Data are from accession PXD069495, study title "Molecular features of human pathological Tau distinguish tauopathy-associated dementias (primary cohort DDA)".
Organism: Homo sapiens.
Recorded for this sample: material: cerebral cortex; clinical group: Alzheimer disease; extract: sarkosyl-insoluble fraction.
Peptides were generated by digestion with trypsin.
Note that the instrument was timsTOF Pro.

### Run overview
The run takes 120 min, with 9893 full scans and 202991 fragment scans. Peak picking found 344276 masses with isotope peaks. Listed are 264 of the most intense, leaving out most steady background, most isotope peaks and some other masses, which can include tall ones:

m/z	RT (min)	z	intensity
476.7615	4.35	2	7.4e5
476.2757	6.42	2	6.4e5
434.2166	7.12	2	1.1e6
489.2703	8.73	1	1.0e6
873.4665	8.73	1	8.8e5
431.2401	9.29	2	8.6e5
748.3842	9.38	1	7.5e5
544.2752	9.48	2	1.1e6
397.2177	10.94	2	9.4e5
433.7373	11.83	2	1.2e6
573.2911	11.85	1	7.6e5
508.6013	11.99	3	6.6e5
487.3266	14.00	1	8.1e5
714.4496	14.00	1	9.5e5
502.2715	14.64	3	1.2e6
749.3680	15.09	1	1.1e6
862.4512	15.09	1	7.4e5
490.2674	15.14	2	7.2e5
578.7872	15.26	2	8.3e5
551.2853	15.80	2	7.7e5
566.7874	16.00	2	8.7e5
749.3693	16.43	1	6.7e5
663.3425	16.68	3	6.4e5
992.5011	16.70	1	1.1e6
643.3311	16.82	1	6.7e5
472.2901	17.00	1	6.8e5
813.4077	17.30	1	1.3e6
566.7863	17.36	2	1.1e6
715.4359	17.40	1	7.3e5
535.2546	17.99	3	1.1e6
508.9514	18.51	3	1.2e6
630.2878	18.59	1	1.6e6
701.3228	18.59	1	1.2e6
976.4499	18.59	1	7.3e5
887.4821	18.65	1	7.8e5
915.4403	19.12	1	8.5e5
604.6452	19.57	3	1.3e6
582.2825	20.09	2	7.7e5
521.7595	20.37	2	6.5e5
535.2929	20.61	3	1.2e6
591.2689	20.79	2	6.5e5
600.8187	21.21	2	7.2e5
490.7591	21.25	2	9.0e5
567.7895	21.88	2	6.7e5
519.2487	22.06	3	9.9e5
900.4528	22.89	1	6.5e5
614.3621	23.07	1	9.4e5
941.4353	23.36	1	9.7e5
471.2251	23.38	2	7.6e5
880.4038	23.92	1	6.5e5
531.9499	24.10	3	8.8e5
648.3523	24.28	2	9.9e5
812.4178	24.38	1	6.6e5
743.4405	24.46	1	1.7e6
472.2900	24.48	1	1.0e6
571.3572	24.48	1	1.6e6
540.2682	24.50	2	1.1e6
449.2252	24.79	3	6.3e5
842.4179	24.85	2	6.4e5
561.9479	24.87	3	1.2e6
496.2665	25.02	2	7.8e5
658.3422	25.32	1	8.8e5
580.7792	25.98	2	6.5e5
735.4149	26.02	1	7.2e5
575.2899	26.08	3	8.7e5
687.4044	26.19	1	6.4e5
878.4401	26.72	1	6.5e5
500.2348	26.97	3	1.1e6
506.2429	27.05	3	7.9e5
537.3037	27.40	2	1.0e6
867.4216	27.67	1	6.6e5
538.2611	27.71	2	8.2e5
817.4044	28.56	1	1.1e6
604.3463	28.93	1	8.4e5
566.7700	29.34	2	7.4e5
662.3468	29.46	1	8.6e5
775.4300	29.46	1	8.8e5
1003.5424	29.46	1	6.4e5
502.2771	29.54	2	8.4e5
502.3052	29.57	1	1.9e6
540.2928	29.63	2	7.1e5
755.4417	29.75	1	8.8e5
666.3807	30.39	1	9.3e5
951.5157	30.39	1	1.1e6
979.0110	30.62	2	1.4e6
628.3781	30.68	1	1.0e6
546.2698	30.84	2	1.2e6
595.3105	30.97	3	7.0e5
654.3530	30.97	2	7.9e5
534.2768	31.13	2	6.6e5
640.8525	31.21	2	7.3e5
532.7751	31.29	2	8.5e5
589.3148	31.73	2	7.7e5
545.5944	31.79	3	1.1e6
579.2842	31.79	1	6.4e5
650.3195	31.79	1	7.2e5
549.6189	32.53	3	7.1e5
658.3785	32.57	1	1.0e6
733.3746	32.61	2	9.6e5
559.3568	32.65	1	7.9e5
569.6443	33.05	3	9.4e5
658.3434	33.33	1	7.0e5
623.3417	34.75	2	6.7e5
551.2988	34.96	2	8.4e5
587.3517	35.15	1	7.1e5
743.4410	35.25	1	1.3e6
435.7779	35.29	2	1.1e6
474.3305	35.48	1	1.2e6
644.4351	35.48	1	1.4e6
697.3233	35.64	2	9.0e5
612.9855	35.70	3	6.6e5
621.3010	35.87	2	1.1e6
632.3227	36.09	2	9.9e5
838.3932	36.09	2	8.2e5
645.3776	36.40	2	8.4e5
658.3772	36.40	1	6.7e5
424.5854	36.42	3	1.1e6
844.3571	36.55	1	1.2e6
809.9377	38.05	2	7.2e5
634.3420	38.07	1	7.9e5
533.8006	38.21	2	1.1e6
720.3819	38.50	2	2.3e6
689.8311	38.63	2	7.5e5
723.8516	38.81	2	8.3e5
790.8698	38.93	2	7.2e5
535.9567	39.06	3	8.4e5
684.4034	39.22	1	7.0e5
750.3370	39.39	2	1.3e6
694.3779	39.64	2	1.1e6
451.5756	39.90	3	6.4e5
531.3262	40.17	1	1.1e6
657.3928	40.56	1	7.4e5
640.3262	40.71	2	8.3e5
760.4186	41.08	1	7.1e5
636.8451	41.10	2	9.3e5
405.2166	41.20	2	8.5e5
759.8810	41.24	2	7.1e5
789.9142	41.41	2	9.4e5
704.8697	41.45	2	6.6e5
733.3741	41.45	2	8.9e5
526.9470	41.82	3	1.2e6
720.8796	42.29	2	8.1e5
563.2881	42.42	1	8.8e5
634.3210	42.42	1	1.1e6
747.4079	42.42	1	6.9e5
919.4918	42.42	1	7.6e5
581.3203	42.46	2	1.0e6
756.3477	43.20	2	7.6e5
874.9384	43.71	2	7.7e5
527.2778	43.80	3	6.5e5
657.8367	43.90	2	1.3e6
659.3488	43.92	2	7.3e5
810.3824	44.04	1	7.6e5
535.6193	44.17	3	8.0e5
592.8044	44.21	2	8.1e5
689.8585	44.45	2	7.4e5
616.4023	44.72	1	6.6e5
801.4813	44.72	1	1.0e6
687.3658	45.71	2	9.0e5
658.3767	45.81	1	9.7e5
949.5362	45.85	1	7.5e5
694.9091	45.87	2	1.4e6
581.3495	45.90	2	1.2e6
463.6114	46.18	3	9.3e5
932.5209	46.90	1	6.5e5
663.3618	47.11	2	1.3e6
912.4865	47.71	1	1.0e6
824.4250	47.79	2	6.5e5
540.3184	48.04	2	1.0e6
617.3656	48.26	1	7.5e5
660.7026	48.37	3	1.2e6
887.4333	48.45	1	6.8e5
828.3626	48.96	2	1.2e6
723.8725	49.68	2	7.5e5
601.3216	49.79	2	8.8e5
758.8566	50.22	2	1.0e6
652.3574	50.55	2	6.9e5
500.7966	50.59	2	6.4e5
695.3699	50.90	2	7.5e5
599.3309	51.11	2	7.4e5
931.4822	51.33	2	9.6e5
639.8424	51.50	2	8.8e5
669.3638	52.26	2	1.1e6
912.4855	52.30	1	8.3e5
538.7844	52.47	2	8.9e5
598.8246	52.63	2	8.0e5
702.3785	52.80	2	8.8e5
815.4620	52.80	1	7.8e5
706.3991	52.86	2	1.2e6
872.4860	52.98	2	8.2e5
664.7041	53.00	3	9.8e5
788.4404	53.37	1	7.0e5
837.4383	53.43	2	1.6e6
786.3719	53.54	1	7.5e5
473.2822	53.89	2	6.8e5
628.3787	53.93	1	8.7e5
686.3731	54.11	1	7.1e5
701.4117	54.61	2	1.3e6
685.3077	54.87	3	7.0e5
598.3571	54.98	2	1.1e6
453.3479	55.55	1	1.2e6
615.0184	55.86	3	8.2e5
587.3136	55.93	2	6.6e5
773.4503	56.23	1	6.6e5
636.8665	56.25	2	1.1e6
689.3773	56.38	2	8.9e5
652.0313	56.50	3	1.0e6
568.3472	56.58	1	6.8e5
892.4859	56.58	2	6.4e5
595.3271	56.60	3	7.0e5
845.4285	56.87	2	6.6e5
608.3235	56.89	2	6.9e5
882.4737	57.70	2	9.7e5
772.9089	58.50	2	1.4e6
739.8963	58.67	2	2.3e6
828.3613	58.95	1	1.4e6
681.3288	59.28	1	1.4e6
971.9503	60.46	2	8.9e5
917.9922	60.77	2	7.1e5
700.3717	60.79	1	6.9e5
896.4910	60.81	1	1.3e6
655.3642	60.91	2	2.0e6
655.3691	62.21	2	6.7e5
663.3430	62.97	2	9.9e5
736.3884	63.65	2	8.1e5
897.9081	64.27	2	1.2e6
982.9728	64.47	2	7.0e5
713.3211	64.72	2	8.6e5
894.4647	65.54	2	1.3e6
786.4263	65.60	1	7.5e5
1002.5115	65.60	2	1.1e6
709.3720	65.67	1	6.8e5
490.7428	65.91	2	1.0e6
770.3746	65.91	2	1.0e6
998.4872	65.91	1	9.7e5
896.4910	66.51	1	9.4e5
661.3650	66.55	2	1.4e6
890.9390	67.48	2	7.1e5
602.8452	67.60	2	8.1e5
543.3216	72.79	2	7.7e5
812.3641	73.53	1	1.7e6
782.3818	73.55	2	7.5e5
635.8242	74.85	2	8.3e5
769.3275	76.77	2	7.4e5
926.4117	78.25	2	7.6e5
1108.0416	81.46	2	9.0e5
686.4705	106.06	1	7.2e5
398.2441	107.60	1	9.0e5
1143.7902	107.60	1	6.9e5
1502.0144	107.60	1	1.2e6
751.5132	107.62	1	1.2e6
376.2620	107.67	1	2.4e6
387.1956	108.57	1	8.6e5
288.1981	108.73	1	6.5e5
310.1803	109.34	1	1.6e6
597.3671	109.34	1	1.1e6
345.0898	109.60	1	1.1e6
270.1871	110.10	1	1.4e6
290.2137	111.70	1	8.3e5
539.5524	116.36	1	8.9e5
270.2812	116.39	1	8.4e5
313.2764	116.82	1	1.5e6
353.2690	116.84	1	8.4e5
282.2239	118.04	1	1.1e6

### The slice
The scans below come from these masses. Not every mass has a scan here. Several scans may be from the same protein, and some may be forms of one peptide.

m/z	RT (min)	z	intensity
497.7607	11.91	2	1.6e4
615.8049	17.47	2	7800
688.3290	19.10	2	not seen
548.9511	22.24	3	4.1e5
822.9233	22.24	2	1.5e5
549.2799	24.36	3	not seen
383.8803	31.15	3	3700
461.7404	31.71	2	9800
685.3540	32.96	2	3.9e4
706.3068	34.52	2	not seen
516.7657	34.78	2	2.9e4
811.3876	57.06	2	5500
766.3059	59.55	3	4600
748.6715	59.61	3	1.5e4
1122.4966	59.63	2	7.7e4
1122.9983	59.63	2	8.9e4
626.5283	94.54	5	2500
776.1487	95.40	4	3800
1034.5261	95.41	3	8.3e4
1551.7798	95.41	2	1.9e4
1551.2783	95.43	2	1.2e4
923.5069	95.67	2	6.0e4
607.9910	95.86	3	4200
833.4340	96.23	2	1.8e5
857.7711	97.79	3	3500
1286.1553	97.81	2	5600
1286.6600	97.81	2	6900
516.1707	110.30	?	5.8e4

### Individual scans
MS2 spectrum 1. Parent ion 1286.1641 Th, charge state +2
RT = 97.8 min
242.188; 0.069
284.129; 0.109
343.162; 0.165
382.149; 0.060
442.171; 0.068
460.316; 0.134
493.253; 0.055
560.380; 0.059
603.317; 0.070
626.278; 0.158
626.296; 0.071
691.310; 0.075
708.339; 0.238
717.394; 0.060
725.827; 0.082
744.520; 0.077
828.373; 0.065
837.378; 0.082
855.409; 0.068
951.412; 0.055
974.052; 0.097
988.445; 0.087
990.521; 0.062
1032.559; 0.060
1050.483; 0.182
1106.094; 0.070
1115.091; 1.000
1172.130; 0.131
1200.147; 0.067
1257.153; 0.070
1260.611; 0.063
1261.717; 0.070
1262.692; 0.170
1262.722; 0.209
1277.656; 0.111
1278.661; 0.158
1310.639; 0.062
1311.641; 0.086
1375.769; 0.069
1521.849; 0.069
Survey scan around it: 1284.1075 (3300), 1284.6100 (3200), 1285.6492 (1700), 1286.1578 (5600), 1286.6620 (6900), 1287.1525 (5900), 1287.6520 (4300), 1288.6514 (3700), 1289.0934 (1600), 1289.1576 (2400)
Explained peaks: y(2)-H2O = 242.188 | b(4) = 343.162 | y(4) = 460.316 | b(7) = 626.278 | b(9) = 837.378 | b(10) = 951.412 | b(11) = 1050.483 | y(22)-H2O^2+ = 1106.094 | y(22)^2+ = 1115.091 | y(24)^2+ = 1200.147 | y(13) = 1261.717 | precursor-NH3^2+ = 1277.656 | b(13) = 1310.639 | b(13) isotope = 1311.641 | y(15) = 1521.849
Best hit: DGGIPADPNNVFLSTGASDAIVTVLK
How sure: 90%
Source protein: Alanine aminotransferase 1 (GPT, P24298)

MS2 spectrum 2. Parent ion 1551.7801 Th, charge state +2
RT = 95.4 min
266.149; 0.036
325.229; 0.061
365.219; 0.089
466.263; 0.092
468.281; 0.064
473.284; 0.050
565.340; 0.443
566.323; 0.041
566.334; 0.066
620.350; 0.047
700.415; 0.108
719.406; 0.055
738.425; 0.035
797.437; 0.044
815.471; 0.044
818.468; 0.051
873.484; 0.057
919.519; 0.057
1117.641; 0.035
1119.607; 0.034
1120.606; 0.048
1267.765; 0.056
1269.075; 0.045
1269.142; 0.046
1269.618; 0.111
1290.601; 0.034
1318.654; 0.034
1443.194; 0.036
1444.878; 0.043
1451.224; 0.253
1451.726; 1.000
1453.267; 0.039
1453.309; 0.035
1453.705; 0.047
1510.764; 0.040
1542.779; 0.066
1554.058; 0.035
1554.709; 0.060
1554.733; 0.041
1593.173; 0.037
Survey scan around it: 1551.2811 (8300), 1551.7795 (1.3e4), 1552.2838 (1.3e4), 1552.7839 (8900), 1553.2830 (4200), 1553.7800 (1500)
Explained peaks: internal PPA = 266.149 | internal VPPA = 365.219 | b(5) = 466.263 | y(4) = 473.284 | b(6) = 565.340 | y(6) = 700.415 | b(8) = 719.406 | y(7)-NH3 = 797.437 | b(9) = 818.468 | b(10) = 919.519 | y(10) = 1119.607 | y(10) isotope = 1120.606 | y(24)^2+ = 1269.142 | y(25)^2+ = 1318.654 | y(28)^2+ = 1451.224 | y(28)^2+ isotope = 1451.726 | precursor-NH3^2+ = 1542.779
Best hit: TVPPAVPGVTFLSGGQSEEEASFNLNAINR picked at isotope +1
How sure: 70%
Could also be: TVPPAVPGVTFLSGGQ(+0.98)SEEEASFNLNAINR (prob. 10%)
Deamidation and a 13C precursor both add about 1 Da.
Source protein: Fructose-bisphosphate aldolase C (ALDOC, P09972), if the peptide is right

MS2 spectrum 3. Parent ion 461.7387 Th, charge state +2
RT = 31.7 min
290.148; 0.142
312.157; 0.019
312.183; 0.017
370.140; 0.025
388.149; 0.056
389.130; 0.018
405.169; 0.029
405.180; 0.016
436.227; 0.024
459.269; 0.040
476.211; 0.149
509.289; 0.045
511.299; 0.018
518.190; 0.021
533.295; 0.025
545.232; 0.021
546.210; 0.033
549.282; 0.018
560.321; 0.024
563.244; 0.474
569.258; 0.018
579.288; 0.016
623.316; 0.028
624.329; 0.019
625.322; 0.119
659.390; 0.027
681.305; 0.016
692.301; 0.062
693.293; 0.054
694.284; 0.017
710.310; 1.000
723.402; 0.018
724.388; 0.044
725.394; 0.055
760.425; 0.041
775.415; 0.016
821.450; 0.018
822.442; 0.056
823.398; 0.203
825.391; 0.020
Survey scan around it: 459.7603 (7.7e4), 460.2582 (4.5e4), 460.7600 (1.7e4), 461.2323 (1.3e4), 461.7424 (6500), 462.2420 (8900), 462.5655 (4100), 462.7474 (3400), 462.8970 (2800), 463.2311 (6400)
Explained peaks: y(2) = 290.148 | y(3)-NH3 = 388.149 | internal SADD = 389.130 | y(3) = 405.169 | y(4) = 476.211 | y(5)-H2O = 545.232 | y(5)-NH3 = 546.210 | y(5) = 563.244 | y(6)-H2O = 692.301 | y(6)-NH3 = 693.293 | y(6) = 710.310 | y(7) = 823.398
Best hit: VLFSADDR
How sure: 99%
Source protein: Fructose-bisphosphate aldolase C (ALDOC, P09972)

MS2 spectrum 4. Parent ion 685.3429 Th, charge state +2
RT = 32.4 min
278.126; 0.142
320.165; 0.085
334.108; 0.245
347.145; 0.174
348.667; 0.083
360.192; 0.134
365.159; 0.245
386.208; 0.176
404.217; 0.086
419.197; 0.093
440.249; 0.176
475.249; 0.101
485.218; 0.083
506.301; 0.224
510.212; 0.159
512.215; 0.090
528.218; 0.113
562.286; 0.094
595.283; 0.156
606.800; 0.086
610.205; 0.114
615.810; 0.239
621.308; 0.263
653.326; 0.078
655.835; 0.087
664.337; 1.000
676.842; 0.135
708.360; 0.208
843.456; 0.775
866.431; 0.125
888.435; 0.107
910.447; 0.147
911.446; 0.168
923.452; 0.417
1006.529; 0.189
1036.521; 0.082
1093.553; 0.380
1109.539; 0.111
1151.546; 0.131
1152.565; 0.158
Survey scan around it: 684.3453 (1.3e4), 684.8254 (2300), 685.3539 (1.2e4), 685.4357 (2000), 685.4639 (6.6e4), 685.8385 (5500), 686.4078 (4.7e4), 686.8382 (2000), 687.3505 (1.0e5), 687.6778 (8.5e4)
Explained peaks: y(3)-H2O = 386.208 | y(3) = 404.217 | internal SYPA = 419.197 | internal PALSA = 440.249 | y(4) = 475.249 | internal HSYP = 485.218 | y(5) = 562.286 | y(11)-H2O^2+ = 606.800 | y(11)^2+ = 615.810 | y(8) = 843.456 | y(9) = 1006.529 | y(10) = 1093.553
Best hit: (+42.01)-PHSYPALSAEQK
How sure: 99%
Source protein: Fructose-bisphosphate aldolase C (ALDOC, P09972)

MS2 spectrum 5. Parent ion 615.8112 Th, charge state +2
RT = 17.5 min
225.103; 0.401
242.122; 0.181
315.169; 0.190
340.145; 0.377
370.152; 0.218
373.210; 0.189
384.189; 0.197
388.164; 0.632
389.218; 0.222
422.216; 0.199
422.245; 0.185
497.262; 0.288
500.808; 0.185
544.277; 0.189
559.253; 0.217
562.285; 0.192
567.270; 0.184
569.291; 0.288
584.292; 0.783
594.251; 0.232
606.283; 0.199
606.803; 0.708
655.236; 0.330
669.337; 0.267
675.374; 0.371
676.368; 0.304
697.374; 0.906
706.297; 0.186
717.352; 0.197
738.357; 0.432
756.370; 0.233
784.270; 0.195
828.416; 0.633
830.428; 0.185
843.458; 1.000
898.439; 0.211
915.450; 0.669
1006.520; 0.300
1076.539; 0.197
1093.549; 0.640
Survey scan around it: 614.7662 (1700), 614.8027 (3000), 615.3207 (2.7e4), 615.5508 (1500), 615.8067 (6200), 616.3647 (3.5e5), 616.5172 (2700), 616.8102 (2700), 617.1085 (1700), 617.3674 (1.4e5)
Compared with scan 4, this peptide measures about 139.06 Da lighter. Shared peaks include scan 4's y(5), y(8), y(9) and y(10).
Explained peaks: b(2) = 225.103 | b(3)-H2O = 370.152 | b(3) = 388.164 | y(5)-H2O = 544.277 | y(5) = 562.285 | internal PALSAE = 569.291 | precursor-H2O^2+ = 606.803 | b(6) = 669.337 | y(6) = 675.374 | b(7)-H2O = 738.357 | b(7) = 756.370 | y(8) = 843.458 | y(9) = 1006.520 | y(10)-NH3 = 1076.539 | y(10) = 1093.549
Best hit: HSYPALSAEQK
How sure: 99%
Source protein: Fructose-bisphosphate aldolase C (ALDOC, P09972)

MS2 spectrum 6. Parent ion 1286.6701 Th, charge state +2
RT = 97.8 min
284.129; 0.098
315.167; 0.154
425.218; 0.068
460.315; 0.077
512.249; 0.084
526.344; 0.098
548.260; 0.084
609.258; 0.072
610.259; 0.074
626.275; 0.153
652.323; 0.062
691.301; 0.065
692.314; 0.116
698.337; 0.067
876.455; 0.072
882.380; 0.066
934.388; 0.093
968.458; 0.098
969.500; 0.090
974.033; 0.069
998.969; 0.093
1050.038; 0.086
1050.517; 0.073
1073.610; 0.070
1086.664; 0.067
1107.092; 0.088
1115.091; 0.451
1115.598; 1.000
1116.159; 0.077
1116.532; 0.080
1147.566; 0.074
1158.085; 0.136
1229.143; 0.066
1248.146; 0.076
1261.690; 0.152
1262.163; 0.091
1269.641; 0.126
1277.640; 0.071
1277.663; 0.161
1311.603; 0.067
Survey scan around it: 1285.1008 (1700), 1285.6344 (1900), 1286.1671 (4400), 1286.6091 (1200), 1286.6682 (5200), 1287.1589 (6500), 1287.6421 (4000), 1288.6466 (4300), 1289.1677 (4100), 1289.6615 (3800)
Explained peaks: y(4) = 460.315 | internal PADPNN = 609.258 | internal PADPNN isotope = 610.259 | b(7) = 626.275 | b(10)-NH3 = 934.388 | y(11) = 1073.610 | y(22)^2+ = 1115.091 | y(22)^2+ isotope = 1115.598 | y(13) = 1261.690 | precursor-NH3^2+ = 1277.663
Best hit: DGGIPADPNNVFLSTGASDAIVTVLK picked at isotope +1
How sure: 50%
Source protein: Alanine aminotransferase 1 (GPT, P24298), if the peptide is right

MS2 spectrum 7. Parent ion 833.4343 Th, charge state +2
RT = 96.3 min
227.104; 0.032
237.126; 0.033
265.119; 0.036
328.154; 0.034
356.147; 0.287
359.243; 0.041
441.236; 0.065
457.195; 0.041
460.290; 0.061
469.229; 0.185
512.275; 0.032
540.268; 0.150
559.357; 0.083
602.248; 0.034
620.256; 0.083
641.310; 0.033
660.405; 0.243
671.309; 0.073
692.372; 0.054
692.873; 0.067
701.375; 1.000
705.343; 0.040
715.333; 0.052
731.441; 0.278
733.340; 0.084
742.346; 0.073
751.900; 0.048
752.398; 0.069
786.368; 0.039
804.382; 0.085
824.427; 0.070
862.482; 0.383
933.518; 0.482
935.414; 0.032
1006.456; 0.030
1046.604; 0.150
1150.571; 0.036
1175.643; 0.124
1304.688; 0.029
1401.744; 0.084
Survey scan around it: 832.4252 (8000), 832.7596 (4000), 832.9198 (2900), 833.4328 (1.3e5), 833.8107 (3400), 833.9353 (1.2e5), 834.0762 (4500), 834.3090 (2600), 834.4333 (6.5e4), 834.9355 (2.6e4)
Explained peaks: internal PE = 227.104 | a(2) = 237.126 | b(2) = 265.119 | internal PEE = 356.147 | y(3) = 359.243 | internal TPEE = 457.195 | y(4) = 460.290 | internal PEEI = 469.229 | internal PEEIA = 540.268 | y(5) = 559.357 | b(5)-H2O = 602.248 | b(5) = 620.256 | y(6) = 660.405 | internal PEEIAM = 671.309 | y(13)-H2O^2+ = 692.372 | y(13)-H2O^2+ isotope = 692.873 | y(13)^2+ = 701.375 | a(6) = 705.343 | b(6)-H2O = 715.333 | y(7) = 731.441 | b(6) = 733.340 | y(14)^2+ = 751.900 | y(14)^2+ isotope = 752.398 | b(7)-H2O = 786.368 | b(7) = 804.382 | precursor-H2O^2+ = 824.427 | y(8) = 862.482 | y(9) = 933.518 | b(8) = 935.414 | b(9) = 1006.456 | y(10) = 1046.604 | y(11) = 1175.643 | y(12) = 1304.688 | y(13) = 1401.744
Best hit: YTPEEIAMATVTALR
How sure: 99%
Source protein: Fructose-bisphosphate aldolase C (ALDOC, P09972)

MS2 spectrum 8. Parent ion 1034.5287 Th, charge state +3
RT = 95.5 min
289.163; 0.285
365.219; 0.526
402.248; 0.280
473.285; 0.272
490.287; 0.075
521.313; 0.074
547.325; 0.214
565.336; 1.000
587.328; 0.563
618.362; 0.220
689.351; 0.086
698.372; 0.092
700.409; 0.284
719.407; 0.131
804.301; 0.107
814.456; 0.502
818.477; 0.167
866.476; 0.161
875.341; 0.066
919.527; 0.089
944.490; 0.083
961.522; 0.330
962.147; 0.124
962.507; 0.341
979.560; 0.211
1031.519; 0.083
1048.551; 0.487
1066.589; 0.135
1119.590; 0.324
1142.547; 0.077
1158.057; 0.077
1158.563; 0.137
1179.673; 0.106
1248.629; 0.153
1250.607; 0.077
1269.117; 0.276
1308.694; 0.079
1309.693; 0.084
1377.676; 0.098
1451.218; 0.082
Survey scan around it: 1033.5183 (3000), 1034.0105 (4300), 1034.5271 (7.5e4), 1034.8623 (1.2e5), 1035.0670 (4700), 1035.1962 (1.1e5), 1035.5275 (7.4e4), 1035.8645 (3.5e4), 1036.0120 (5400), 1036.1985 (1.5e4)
Explained peaks: y(2) = 289.163 | internal VPPA = 365.219 | y(3) = 402.248 | y(4) = 473.285 | b(6)-H2O = 547.325 | b(6) = 565.336 | y(5) = 587.328 | y(12)^2+ = 689.351 | y(6) = 700.409 | b(8) = 719.407 | y(7) = 814.456 | b(9) = 818.477 | b(10) = 919.527 | y(8)-NH3 = 944.490 | y(8) = 961.522 | y(9)-NH3 = 1031.519 | y(9) = 1048.551 | b(11) = 1066.589 | y(10) = 1119.590 | y(21)^2+ = 1142.547 | b(12) = 1179.673 | y(11) = 1248.629 | y(24)^2+ = 1269.117 | y(12) = 1377.676 | y(28)^2+ = 1451.218
Best hit: TVPPAVPGVTFLSGGQSEEEASFNLNAINR
How sure: 99%
Source protein: Fructose-bisphosphate aldolase C (ALDOC, P09972)

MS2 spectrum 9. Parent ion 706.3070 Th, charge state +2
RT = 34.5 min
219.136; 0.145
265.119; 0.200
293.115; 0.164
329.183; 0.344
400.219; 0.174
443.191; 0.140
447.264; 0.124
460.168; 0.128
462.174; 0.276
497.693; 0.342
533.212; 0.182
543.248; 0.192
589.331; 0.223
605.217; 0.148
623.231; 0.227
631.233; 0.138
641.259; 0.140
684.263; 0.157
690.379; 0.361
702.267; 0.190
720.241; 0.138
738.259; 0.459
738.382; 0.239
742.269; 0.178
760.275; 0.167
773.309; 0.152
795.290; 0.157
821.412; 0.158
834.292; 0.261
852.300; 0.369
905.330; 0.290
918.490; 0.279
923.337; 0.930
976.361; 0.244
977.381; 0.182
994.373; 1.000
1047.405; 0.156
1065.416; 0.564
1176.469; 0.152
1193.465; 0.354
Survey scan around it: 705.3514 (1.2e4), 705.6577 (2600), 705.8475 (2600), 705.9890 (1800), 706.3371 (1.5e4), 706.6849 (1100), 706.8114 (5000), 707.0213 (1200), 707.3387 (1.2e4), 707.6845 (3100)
Explained peaks: y(2) = 219.136 | a(2) = 265.119 | b(2) = 293.115 | y(3)-H2O = 329.183 | y(4)-H2O = 400.219 | b(6)-H2O = 605.217 | b(6) = 623.231 | b(7)-H2O = 720.241 | b(7) = 738.259 | b(8) = 795.290 | b(9)-H2O = 834.292 | b(9) = 852.300 | b(10)-H2O = 905.330 | b(10) = 923.337 | b(11)-H2O = 976.361 | b(11) = 994.373 | b(12)-H2O = 1047.405 | b(12) = 1065.416 | b(13) = 1193.465
Best hit: YEGSGEDGGAAAQSL
How sure: 98%
Source protein: Fructose-bisphosphate aldolase C (ALDOC, P09972)

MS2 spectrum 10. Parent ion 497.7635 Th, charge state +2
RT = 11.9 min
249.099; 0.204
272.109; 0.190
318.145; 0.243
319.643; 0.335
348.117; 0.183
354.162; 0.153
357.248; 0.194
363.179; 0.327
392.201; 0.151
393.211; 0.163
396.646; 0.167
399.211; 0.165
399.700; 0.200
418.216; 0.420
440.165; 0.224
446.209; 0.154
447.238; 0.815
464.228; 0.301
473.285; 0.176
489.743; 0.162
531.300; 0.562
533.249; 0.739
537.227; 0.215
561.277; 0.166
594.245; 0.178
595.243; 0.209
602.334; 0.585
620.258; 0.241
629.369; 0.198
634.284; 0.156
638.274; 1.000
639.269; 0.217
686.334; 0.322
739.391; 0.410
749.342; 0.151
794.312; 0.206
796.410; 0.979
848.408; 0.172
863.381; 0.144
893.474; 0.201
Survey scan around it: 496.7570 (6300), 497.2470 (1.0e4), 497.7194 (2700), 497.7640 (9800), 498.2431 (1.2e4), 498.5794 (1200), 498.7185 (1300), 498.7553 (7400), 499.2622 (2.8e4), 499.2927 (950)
Explained peaks: internal C(+71.04)P = 272.109 | b(6)^2+ = 319.643 | y(3) = 357.248 | internal PGHA = 363.179 | b(5)-H2O = 446.209 | y(8)^2+ = 447.238 | b(5) = 464.228 | y(4) = 531.300 | internal PGHAC(+71.04) = 537.227 | y(5) = 602.334 | b(6)-H2O = 620.258 | b(6) = 638.274 | y(6) = 739.391 | y(7) = 796.410 | b(8) = 848.408 | y(8) = 893.474
Best hit: TPGHAC(+71.04)PIK
How sure: 99%
Source protein: Fructose-bisphosphate aldolase C (ALDOC, P09972)

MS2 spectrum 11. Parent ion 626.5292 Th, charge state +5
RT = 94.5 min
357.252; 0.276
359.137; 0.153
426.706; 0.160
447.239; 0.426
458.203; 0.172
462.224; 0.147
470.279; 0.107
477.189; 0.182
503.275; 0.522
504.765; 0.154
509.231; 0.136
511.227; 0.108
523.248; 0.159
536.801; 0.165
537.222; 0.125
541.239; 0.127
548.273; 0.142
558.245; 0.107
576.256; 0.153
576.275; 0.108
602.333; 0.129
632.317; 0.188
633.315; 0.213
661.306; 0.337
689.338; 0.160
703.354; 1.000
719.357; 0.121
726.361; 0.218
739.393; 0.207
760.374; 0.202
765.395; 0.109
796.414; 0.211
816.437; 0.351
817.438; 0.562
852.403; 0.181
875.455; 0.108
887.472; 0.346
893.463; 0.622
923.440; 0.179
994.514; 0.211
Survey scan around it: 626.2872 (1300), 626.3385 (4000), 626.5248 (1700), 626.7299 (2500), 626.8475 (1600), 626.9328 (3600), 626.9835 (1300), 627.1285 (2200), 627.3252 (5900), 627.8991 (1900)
Compared with scan 10, this peptide measures about 2134.10 Da heavier. Shared peaks include scan 10's y(3), y(5), y(6), y(7), y(8) and y(8)^2+.
Explained peaks: y(3) = 357.252 | internal PNM(+15.99) = 359.137 | y(8)^2+ = 447.239 | b(8)^2+ = 462.224 | internal PGHAC(+71.04) = 537.222 | y(5) = 602.333 | a(6) = 633.315 | b(6) = 661.306 | y(13)^2+ = 726.361 | y(6) = 739.393 | b(7) = 760.374 | y(7) = 796.414 | y(8) = 893.463 | b(8) = 923.440 | y(9) = 994.514
Best hit: ALSDHHVYLEGTLLKPNM(+15.99)VTPGHAC(+71.04)PIK
How sure: 90%
Source protein: Fructose-bisphosphate aldolase C (ALDOC, P09972)
Probable second peptide in the scan: AVC(+71.04)MLSNTTAIAEAWAR/3 at m/z 626.98, with y(4) = 503.275 | y(5) = 632.317 | y(6) = 703.354 | y(7) = 816.437 | y(8) = 887.472

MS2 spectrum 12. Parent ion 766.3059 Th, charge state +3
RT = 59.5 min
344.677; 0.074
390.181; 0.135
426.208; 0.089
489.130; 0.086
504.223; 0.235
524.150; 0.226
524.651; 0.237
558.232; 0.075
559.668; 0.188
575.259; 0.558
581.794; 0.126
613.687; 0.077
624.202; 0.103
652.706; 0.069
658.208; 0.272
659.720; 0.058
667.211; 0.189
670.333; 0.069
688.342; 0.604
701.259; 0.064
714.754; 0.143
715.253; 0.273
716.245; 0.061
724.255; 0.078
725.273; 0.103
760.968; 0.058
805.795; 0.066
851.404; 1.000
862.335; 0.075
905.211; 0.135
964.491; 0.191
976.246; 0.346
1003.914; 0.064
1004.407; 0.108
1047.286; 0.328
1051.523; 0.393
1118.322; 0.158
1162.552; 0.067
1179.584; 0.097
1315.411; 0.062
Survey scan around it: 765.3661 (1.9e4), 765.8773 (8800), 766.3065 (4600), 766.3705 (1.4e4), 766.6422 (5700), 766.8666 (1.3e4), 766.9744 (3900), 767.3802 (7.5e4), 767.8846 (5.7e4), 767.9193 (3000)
Explained peaks: y(6)^2+ = 344.677 | y(3) = 390.181 | y(7)^2+ = 426.208 | y(4) = 504.223 | y(5)-NH3 = 558.232 | y(5) = 575.259 | y(6) = 688.342 | y(7) = 851.404 | b(9) = 905.211 | y(8) = 964.491 | b(10) = 976.246 | b(11) = 1047.286 | y(9) = 1051.523 | b(12) = 1118.322 | y(10)-NH3 = 1162.552 | y(10) = 1179.584 | b(14)-H2O = 1315.411
Best hit: YEGSGEDGGAAAQSLYIANHAY and an iron(III) ion in place of three protons (+52.911 Da), position not fixed by the fragments
How sure: 90%
Source protein: Fructose-bisphosphate aldolase C (ALDOC, P09972)

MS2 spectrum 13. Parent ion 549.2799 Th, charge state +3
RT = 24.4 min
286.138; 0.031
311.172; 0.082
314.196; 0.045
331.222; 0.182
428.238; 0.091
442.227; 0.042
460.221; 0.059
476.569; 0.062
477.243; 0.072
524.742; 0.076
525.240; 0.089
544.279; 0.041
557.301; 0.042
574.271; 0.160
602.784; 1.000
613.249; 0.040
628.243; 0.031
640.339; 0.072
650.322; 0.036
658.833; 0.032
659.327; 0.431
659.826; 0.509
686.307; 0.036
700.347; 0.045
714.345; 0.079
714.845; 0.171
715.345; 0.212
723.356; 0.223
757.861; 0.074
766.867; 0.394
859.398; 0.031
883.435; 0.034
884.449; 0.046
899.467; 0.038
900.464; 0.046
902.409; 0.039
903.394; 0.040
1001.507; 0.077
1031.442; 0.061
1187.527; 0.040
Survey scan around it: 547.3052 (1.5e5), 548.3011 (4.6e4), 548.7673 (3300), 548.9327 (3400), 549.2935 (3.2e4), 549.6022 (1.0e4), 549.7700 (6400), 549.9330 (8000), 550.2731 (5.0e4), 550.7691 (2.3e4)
Explained peaks: b(3)-H2O = 311.172 | y(2)-NH3 = 314.196 | y(2) = 331.222 | y(3)-H2O = 428.238 | y(7)^2+ = 460.221 | y(8)^2+ = 524.742 | y(8)^2+ isotope = 525.240 | y(9)^2+ = 574.271 | y(10)^2+ = 602.784 | y(11)-H2O^2+ = 650.322 | y(11)^2+ = 659.327 | y(11)^2+ isotope = 659.826 | y(12)-H2O^2+ = 714.345 | y(12)-NH3^2+ = 714.845 | y(12)-NH3^2+ isotope = 715.345 | y(12)^2+ = 723.356 | y(13)-H2O^2+ = 757.861 | y(13)^2+ = 766.867 | y(7)-NH3 = 902.409 | y(8)-NH3 = 1031.442 | y(10)-NH3 = 1187.527
Best hit: LSQIGVENTEEN(+0.98)RR
How sure: 90%
Could also be: LSQIGVEN(+0.98)TEENRR (prob. 10%)
Too few site-determining ions to place the modification firmly.
Source protein: Fructose-bisphosphate aldolase C (ALDOC, P09972)

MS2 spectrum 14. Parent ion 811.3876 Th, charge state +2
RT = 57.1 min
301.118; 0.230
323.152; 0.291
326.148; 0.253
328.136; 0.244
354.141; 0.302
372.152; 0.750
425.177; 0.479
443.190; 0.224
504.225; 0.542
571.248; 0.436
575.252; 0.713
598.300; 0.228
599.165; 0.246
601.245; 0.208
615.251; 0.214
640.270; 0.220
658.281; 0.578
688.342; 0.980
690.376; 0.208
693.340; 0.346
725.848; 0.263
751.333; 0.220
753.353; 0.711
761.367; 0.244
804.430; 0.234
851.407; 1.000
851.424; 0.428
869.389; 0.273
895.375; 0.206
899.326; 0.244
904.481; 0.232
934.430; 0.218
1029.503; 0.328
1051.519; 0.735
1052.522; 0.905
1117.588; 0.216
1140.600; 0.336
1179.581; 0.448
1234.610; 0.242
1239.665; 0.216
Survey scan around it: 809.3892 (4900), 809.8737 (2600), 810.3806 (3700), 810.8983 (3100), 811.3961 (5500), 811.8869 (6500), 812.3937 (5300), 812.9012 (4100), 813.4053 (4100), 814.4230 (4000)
Relative to scan 12, this peptide measures about 675.14 Da lighter. Shared peaks include that scan's y(4), y(6), y(7), y(9) and y(10). Moved by the same mass: that scan's b(10) to 301.118 (b(4) here), b(11) to 372.152 (b(5) here), b(12) to 443.190 (b(6) here).
Explained peaks: b(4) = 301.118 | b(5)-H2O = 354.141 | b(5) = 372.152 | b(6)-H2O = 425.177 | b(6) = 443.190 | y(4) = 504.225 | b(7) = 571.248 | b(8)-H2O = 640.270 | b(8) = 658.281 | y(6) = 688.342 | b(9)-H2O = 753.353 | y(7) = 851.407 | b(10) = 934.430 | b(11)-H2O = 1029.503 | y(9) = 1051.519 | y(9) isotope = 1052.522 | y(10) = 1179.581
Best hit: DGGAAAQSLYIANHAY
How sure: 99%
Source protein: Fructose-bisphosphate aldolase C (ALDOC, P09972)

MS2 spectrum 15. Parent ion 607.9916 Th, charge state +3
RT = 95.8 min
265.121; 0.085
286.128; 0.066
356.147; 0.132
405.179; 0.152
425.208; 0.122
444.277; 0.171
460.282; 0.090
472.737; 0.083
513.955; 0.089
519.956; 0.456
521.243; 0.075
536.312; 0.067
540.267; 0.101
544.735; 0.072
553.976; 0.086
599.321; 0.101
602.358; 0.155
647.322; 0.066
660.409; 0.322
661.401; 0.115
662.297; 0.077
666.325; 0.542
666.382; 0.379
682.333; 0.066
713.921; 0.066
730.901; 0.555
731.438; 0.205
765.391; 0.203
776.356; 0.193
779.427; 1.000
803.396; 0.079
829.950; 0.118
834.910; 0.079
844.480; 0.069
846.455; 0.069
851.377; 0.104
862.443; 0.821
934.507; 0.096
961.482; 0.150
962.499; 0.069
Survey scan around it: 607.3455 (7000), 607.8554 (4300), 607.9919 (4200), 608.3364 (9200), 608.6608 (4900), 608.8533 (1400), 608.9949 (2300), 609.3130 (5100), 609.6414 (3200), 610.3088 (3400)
Relative to scan 7, the neutral mass is about 156.10 Da heavier. The peaks in common include that scan's b(2). Shifted by that mass, divided by the ion's charge: scan 7's y(13)^2+ to 779.427 (y(14)^2+ here), y(14)^2+ to 829.950 (y(15)^2+ here).
Explained peaks: b(2) = 265.121 | internal PEE = 356.147 | y(8)^2+ = 444.277 | y(14)^3+ = 519.956 | y(10)-H2O^2+ = 536.312 | internal PEEIA = 540.267 | y(12)^2+ = 666.382 | y(13)^2+ = 730.901 | y(14)^2+ = 779.427 | y(15)^2+ = 829.950
Best hit: YTPEEIAMATVTALRR
How sure: 90%
Source protein: Fructose-bisphosphate aldolase C (ALDOC, P09972)

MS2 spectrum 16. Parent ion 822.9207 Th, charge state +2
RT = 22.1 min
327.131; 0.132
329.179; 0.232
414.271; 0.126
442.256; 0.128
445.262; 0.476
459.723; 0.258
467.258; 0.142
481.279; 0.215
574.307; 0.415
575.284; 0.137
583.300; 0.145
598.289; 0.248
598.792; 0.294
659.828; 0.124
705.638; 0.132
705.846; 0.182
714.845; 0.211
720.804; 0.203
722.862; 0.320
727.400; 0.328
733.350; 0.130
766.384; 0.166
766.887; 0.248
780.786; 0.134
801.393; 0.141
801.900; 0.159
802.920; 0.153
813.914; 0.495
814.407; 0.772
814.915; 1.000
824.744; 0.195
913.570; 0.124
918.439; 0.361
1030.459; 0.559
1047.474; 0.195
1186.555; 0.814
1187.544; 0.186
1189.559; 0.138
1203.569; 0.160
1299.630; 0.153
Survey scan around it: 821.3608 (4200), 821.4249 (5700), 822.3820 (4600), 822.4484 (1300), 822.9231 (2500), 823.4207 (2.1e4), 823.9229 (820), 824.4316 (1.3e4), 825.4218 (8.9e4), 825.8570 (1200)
Against scan 13, the neutral mass is about 0.99 Da lighter. Moved by the same mass, divided by the ion's charge: scan 13's y(7)^2+ to 459.723, y(12)^2+ to 722.862, y(13)^2+ to 766.384.
Explained peaks: b(3) = 329.179 | y(3) = 445.262 | y(7)^2+ = 459.723 | b(5)-H2O = 481.279 | y(4) = 574.307 | y(12)^2+ = 722.862 | b(7) = 727.400 | y(13)^2+ = 766.384 | y(13)^2+ isotope = 766.887 | precursor-H2O^2+ = 813.914 | precursor-NH3^2+ = 814.407 | precursor-NH3^2+ isotope = 814.915 | y(7) = 918.439 | y(8)-NH3 = 1030.459 | y(8) = 1047.474 | y(10)-NH3 = 1186.555 | y(10) = 1203.569 | y(11)-NH3 = 1299.630
Best hit: LSQIGVENTEENRR
How sure: 99%
Source protein: Fructose-bisphosphate aldolase C (ALDOC, P09972)

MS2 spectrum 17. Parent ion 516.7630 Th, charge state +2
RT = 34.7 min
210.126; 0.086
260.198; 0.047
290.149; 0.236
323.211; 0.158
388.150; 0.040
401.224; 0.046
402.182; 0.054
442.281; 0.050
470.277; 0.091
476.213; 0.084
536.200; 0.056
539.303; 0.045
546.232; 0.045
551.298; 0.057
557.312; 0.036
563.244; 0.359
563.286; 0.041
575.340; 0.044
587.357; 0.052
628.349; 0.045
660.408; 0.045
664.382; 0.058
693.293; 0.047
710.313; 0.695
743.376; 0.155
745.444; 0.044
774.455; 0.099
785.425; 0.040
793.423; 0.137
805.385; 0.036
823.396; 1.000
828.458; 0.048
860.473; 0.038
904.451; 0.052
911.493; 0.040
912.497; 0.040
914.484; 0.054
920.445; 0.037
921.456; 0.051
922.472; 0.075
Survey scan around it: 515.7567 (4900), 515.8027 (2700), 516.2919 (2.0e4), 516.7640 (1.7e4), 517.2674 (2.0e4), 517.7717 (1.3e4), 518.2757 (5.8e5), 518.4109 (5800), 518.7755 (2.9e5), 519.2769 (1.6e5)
Explained peaks: none
Best hit: unidentified

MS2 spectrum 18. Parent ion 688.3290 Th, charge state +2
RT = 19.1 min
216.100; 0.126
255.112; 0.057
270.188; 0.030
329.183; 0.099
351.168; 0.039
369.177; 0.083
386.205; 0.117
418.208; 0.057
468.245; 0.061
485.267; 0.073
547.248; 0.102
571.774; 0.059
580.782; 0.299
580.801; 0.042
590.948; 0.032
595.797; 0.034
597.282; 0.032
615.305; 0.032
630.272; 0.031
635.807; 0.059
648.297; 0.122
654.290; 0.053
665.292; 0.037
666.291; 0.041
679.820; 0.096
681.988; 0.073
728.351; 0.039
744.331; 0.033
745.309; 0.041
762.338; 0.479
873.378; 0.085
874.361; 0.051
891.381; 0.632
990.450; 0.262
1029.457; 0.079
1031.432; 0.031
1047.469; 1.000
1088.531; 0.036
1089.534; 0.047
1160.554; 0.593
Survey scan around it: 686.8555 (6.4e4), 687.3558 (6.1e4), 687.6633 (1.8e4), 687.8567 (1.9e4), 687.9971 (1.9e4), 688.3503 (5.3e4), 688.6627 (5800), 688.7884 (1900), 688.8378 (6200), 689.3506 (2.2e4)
Explained peaks: b(2) = 216.100 | b(3) = 329.183 | b(4)-NH3 = 369.177 | b(4) = 386.205 | y(3) = 418.208 | b(5)-NH3 = 468.245 | b(5) = 485.267 | y(4) = 547.248 | y(10)-H2O^2+ = 571.774 | y(10)^2+ = 580.782 | b(6)-NH3 = 597.282 | y(11)-H2O^2+ = 635.807 | y(5) = 648.297 | precursor-NH3^2+ = 679.820 | b(7) = 728.351 | y(6)-H2O = 744.331 | y(6)-NH3 = 745.309 | y(6) = 762.338 | y(7)-H2O = 873.378 | y(7)-NH3 = 874.361 | y(7) = 891.381 | y(8) = 990.450 | y(9)-H2O = 1029.457 | y(9) = 1047.469 | y(10) = 1160.554
Best hit: SQIGVENTEENR
How sure: 99%
Source protein: Fructose-bisphosphate aldolase C (ALDOC, P09972)

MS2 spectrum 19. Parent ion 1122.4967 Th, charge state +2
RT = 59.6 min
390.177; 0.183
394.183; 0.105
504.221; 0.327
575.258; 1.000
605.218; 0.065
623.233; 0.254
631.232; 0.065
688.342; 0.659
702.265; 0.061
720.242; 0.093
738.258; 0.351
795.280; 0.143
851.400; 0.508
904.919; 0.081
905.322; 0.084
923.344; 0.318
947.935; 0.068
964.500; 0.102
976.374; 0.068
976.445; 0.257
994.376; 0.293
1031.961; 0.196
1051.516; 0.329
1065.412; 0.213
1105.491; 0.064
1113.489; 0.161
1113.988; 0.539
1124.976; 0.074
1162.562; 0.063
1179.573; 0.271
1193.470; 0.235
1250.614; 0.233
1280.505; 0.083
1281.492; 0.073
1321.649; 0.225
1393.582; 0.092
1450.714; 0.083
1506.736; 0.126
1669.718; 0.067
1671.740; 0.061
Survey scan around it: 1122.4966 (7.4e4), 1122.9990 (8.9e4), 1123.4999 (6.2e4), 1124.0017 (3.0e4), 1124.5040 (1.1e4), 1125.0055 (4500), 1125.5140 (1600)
Relative to scan 12, this peptide measures about 52.92 Da lighter. The peaks in common include scan 12's y(3), y(4), y(5), y(6), y(7), y(8), y(9) and y(10). Moved by the same mass: that scan's b(10) to 923.344, b(11) to 994.376, b(12) to 1065.412.
Explained peaks: y(3) = 390.177 | internal ANHA = 394.183 | y(4) = 504.221 | y(5) = 575.258 | b(6)-H2O = 605.218 | b(6) = 623.233 | y(6) = 688.342 | b(7)-H2O = 720.242 | b(7) = 738.258 | b(8) = 795.280 | y(7) = 851.400 | b(10)-H2O = 905.322 | b(10) = 923.344 | y(19)^2+ = 947.935 | y(8) = 964.500 | b(11)-H2O = 976.374 | y(20)^2+ = 976.445 | b(11) = 994.376 | b(21)^2+ = 1031.961 | y(9) = 1051.516 | b(12) = 1065.412 | precursor-H2O^2+ = 1113.489 | precursor-NH3^2+ = 1113.988 | y(10)-NH3 = 1162.562 | y(10) = 1179.573 | b(13) = 1193.470 | y(11) = 1250.614 | b(14) = 1280.505 | y(12) = 1321.649 | b(15) = 1393.582 | y(15) = 1506.736 | b(17) = 1669.718
Best hit: YEGSGEDGGAAAQSLYIANHAY
How sure: 99%
Source protein: Fructose-bisphosphate aldolase C (ALDOC, P09972)

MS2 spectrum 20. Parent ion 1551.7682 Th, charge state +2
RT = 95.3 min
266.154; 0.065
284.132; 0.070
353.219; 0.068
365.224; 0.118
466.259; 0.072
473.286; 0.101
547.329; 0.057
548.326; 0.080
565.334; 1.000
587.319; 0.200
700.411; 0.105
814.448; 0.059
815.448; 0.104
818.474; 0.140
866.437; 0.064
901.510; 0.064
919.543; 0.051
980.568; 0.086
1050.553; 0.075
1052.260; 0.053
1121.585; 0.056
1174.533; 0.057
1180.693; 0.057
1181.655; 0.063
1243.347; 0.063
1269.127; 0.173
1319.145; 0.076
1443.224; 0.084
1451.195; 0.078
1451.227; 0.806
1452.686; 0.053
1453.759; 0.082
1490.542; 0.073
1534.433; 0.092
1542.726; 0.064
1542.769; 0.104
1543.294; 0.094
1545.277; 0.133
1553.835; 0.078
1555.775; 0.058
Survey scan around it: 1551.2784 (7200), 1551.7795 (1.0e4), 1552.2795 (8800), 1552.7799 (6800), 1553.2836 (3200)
Explained peaks: internal VPGV = 353.219 | b(5) = 466.259 | y(4) = 473.286 | b(6)-H2O = 547.329 | b(6) = 565.334 | y(5) = 587.319 | y(6) = 700.411 | y(7) = 814.448 | y(7) isotope = 815.448 | b(9) = 818.474 | b(10)-H2O = 901.510 | b(10) = 919.543 | y(24)^2+ = 1269.127 | y(28)^2+ = 1451.227 | precursor-NH3^2+ = 1542.769
Best hit: TVPPAVPGVTFLSGGQSEEEASFNLNAINR picked at isotope +1
How sure: 30%
Could also be: TVPPAVPGVTFLSGGQSEEEASFN(+0.98)LNAINR (prob. 5%)
Source protein: Fructose-bisphosphate aldolase C (ALDOC, P09972), if the peptide is right

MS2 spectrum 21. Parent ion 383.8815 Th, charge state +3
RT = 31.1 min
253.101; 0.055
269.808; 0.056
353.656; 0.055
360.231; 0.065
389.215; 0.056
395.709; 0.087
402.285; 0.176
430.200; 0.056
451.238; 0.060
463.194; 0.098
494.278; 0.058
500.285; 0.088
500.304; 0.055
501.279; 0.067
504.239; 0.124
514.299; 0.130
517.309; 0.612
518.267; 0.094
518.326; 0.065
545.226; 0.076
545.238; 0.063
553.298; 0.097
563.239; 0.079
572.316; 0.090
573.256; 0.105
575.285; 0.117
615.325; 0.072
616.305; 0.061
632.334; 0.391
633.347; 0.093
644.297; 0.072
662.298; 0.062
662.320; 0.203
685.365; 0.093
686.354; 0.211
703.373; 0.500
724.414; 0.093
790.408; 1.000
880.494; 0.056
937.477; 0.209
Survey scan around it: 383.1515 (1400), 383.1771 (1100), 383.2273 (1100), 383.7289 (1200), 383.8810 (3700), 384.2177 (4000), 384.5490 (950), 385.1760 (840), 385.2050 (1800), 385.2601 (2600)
Against scan 3, this peptide measures about 227.16 Da heavier. Shifted by that mass: scan 3's y(2) to 517.309 (y(4) here), y(3) to 632.334 (y(5) here), y(4) to 703.373 (y(6) here), y(5) to 790.408 (y(7) here), y(6) to 937.477 (y(8) here).
Explained peaks: b(3) = 360.231 | y(7)^2+ = 395.709 | y(3) = 402.285 | b(5)-H2O = 500.285 | y(4) = 517.309 | b(6)-H2O = 615.325 | y(5) = 632.334 | y(6)-H2O = 685.365 | y(6)-NH3 = 686.354 | y(6) = 703.373 | y(7) = 790.408 | y(8) = 937.477
Best hit: VLFSADDRVK
How sure: 99%
Source protein: Fructose-bisphosphate aldolase C (ALDOC, P09972)

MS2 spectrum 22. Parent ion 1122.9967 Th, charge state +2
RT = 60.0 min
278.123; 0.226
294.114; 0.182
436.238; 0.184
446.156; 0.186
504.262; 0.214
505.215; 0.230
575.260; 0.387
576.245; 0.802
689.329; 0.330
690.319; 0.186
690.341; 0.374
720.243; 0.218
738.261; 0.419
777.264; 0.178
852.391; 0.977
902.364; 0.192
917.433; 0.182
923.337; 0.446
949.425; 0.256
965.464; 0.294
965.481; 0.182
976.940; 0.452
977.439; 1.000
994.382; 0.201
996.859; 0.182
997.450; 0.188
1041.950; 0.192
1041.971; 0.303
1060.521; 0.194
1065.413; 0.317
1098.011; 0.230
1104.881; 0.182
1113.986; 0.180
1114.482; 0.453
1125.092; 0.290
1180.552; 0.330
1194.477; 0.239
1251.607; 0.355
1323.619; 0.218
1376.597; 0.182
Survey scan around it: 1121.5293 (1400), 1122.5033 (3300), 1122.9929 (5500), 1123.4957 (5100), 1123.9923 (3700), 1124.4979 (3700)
Against scan 19, the neutral mass is about 1.00 Da heavier. Shared peaks include scan 19's b(7), b(10), b(11) and b(12). Shifted by that mass: that scan's y(5) to 576.245, y(6) to 689.329, y(7) to 852.391, y(8) to 965.481, y(10) to 1180.552.
Explained peaks: y(5) = 576.245 | y(6) = 689.329 | b(7)-H2O = 720.243 | b(7) = 738.261 | b(8)-H2O = 777.264 | y(7) = 852.391 | b(10) = 923.337 | y(8) = 965.481 | y(20)^2+ = 976.940 | y(20)^2+ isotope = 977.439 | b(11) = 994.382 | b(12) = 1065.413 | precursor-H2O^2+ = 1113.986 | precursor-NH3^2+ = 1114.482 | y(10) = 1180.552 | y(11) = 1251.607
Best hit: YEGSGEDGGAAAQSLYIAN(+0.98)HAY
How sure: 80%
Source protein: Fructose-bisphosphate aldolase C (ALDOC, P09972), if the peptide is right

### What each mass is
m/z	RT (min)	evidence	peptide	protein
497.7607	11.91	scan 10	TPGHAC(+71.04)PIK	ALDOC
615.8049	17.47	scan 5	HSYPALSAEQK	ALDOC
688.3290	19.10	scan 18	SQIGVENTEENR	ALDOC
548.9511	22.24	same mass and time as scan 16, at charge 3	LSQIGVENTEENRR	ALDOC
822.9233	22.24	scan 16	LSQIGVENTEENRR	ALDOC
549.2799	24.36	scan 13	LSQIGVENTEEN(+0.98)RR (site uncertain)	ALDOC
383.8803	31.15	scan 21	VLFSADDRVK	ALDOC
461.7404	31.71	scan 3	VLFSADDR	ALDOC
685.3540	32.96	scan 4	(+42.01)-PHSYPALSAEQK	ALDOC
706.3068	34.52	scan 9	YEGSGEDGGAAAQSL	ALDOC
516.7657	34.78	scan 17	unlabelled	-
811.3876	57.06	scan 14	DGGAAAQSLYIANHAY	ALDOC
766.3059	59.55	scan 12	YEGSGEDGGAAAQSLYIANHAY, carrying an iron(III) ion in place of three protons (+52.911 Da) at an undetermined site	ALDOC
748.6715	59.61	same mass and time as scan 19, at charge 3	YEGSGEDGGAAAQSLYIANHAY	ALDOC
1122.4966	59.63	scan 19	YEGSGEDGGAAAQSLYIANHAY	ALDOC
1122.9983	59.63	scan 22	YEGSGEDGGAAAQSLYIAN(+0.98)HAY (uncertain)	ALDOC, if the peptide is right
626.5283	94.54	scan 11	ALSDHHVYLEGTLLKPNM(+15.99)VTPGHAC(+71.04)PIK	ALDOC
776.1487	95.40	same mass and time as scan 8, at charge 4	TVPPAVPGVTFLSGGQSEEEASFNLNAINR	ALDOC
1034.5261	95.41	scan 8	TVPPAVPGVTFLSGGQSEEEASFNLNAINR	ALDOC
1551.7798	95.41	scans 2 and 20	TVPPAVPGVTFLSGGQSEEEASFNLNAINR picked at isotope +1 (uncertain)	ALDOC, if the peptide is right
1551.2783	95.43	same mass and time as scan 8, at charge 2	TVPPAVPGVTFLSGGQSEEEASFNLNAINR	ALDOC
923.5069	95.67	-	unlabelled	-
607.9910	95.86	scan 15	YTPEEIAMATVTALRR	ALDOC
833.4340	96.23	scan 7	YTPEEIAMATVTALR	ALDOC
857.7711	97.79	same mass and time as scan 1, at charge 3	DGGIPADPNNVFLSTGASDAIVTVLK	GPT
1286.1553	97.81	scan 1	DGGIPADPNNVFLSTGASDAIVTVLK	GPT
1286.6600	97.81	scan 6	DGGIPADPNNVFLSTGASDAIVTVLK picked at isotope +1 (uncertain)	GPT, if the peptide is right
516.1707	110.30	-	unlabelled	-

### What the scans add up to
- Scans 3, 4, 5, 7, 8, 9, 10, 11, 12, 13, 14, 15, 16, 18, 19 and 21: 14 peptides of Fructose-bisphosphate aldolase C (ALDOC, P09972). These scans cover residues 2-13, 44-57, 62-71, 216-289 and 343-364 of its 364 residues. Scans 2, 20 and 22 may belong here too.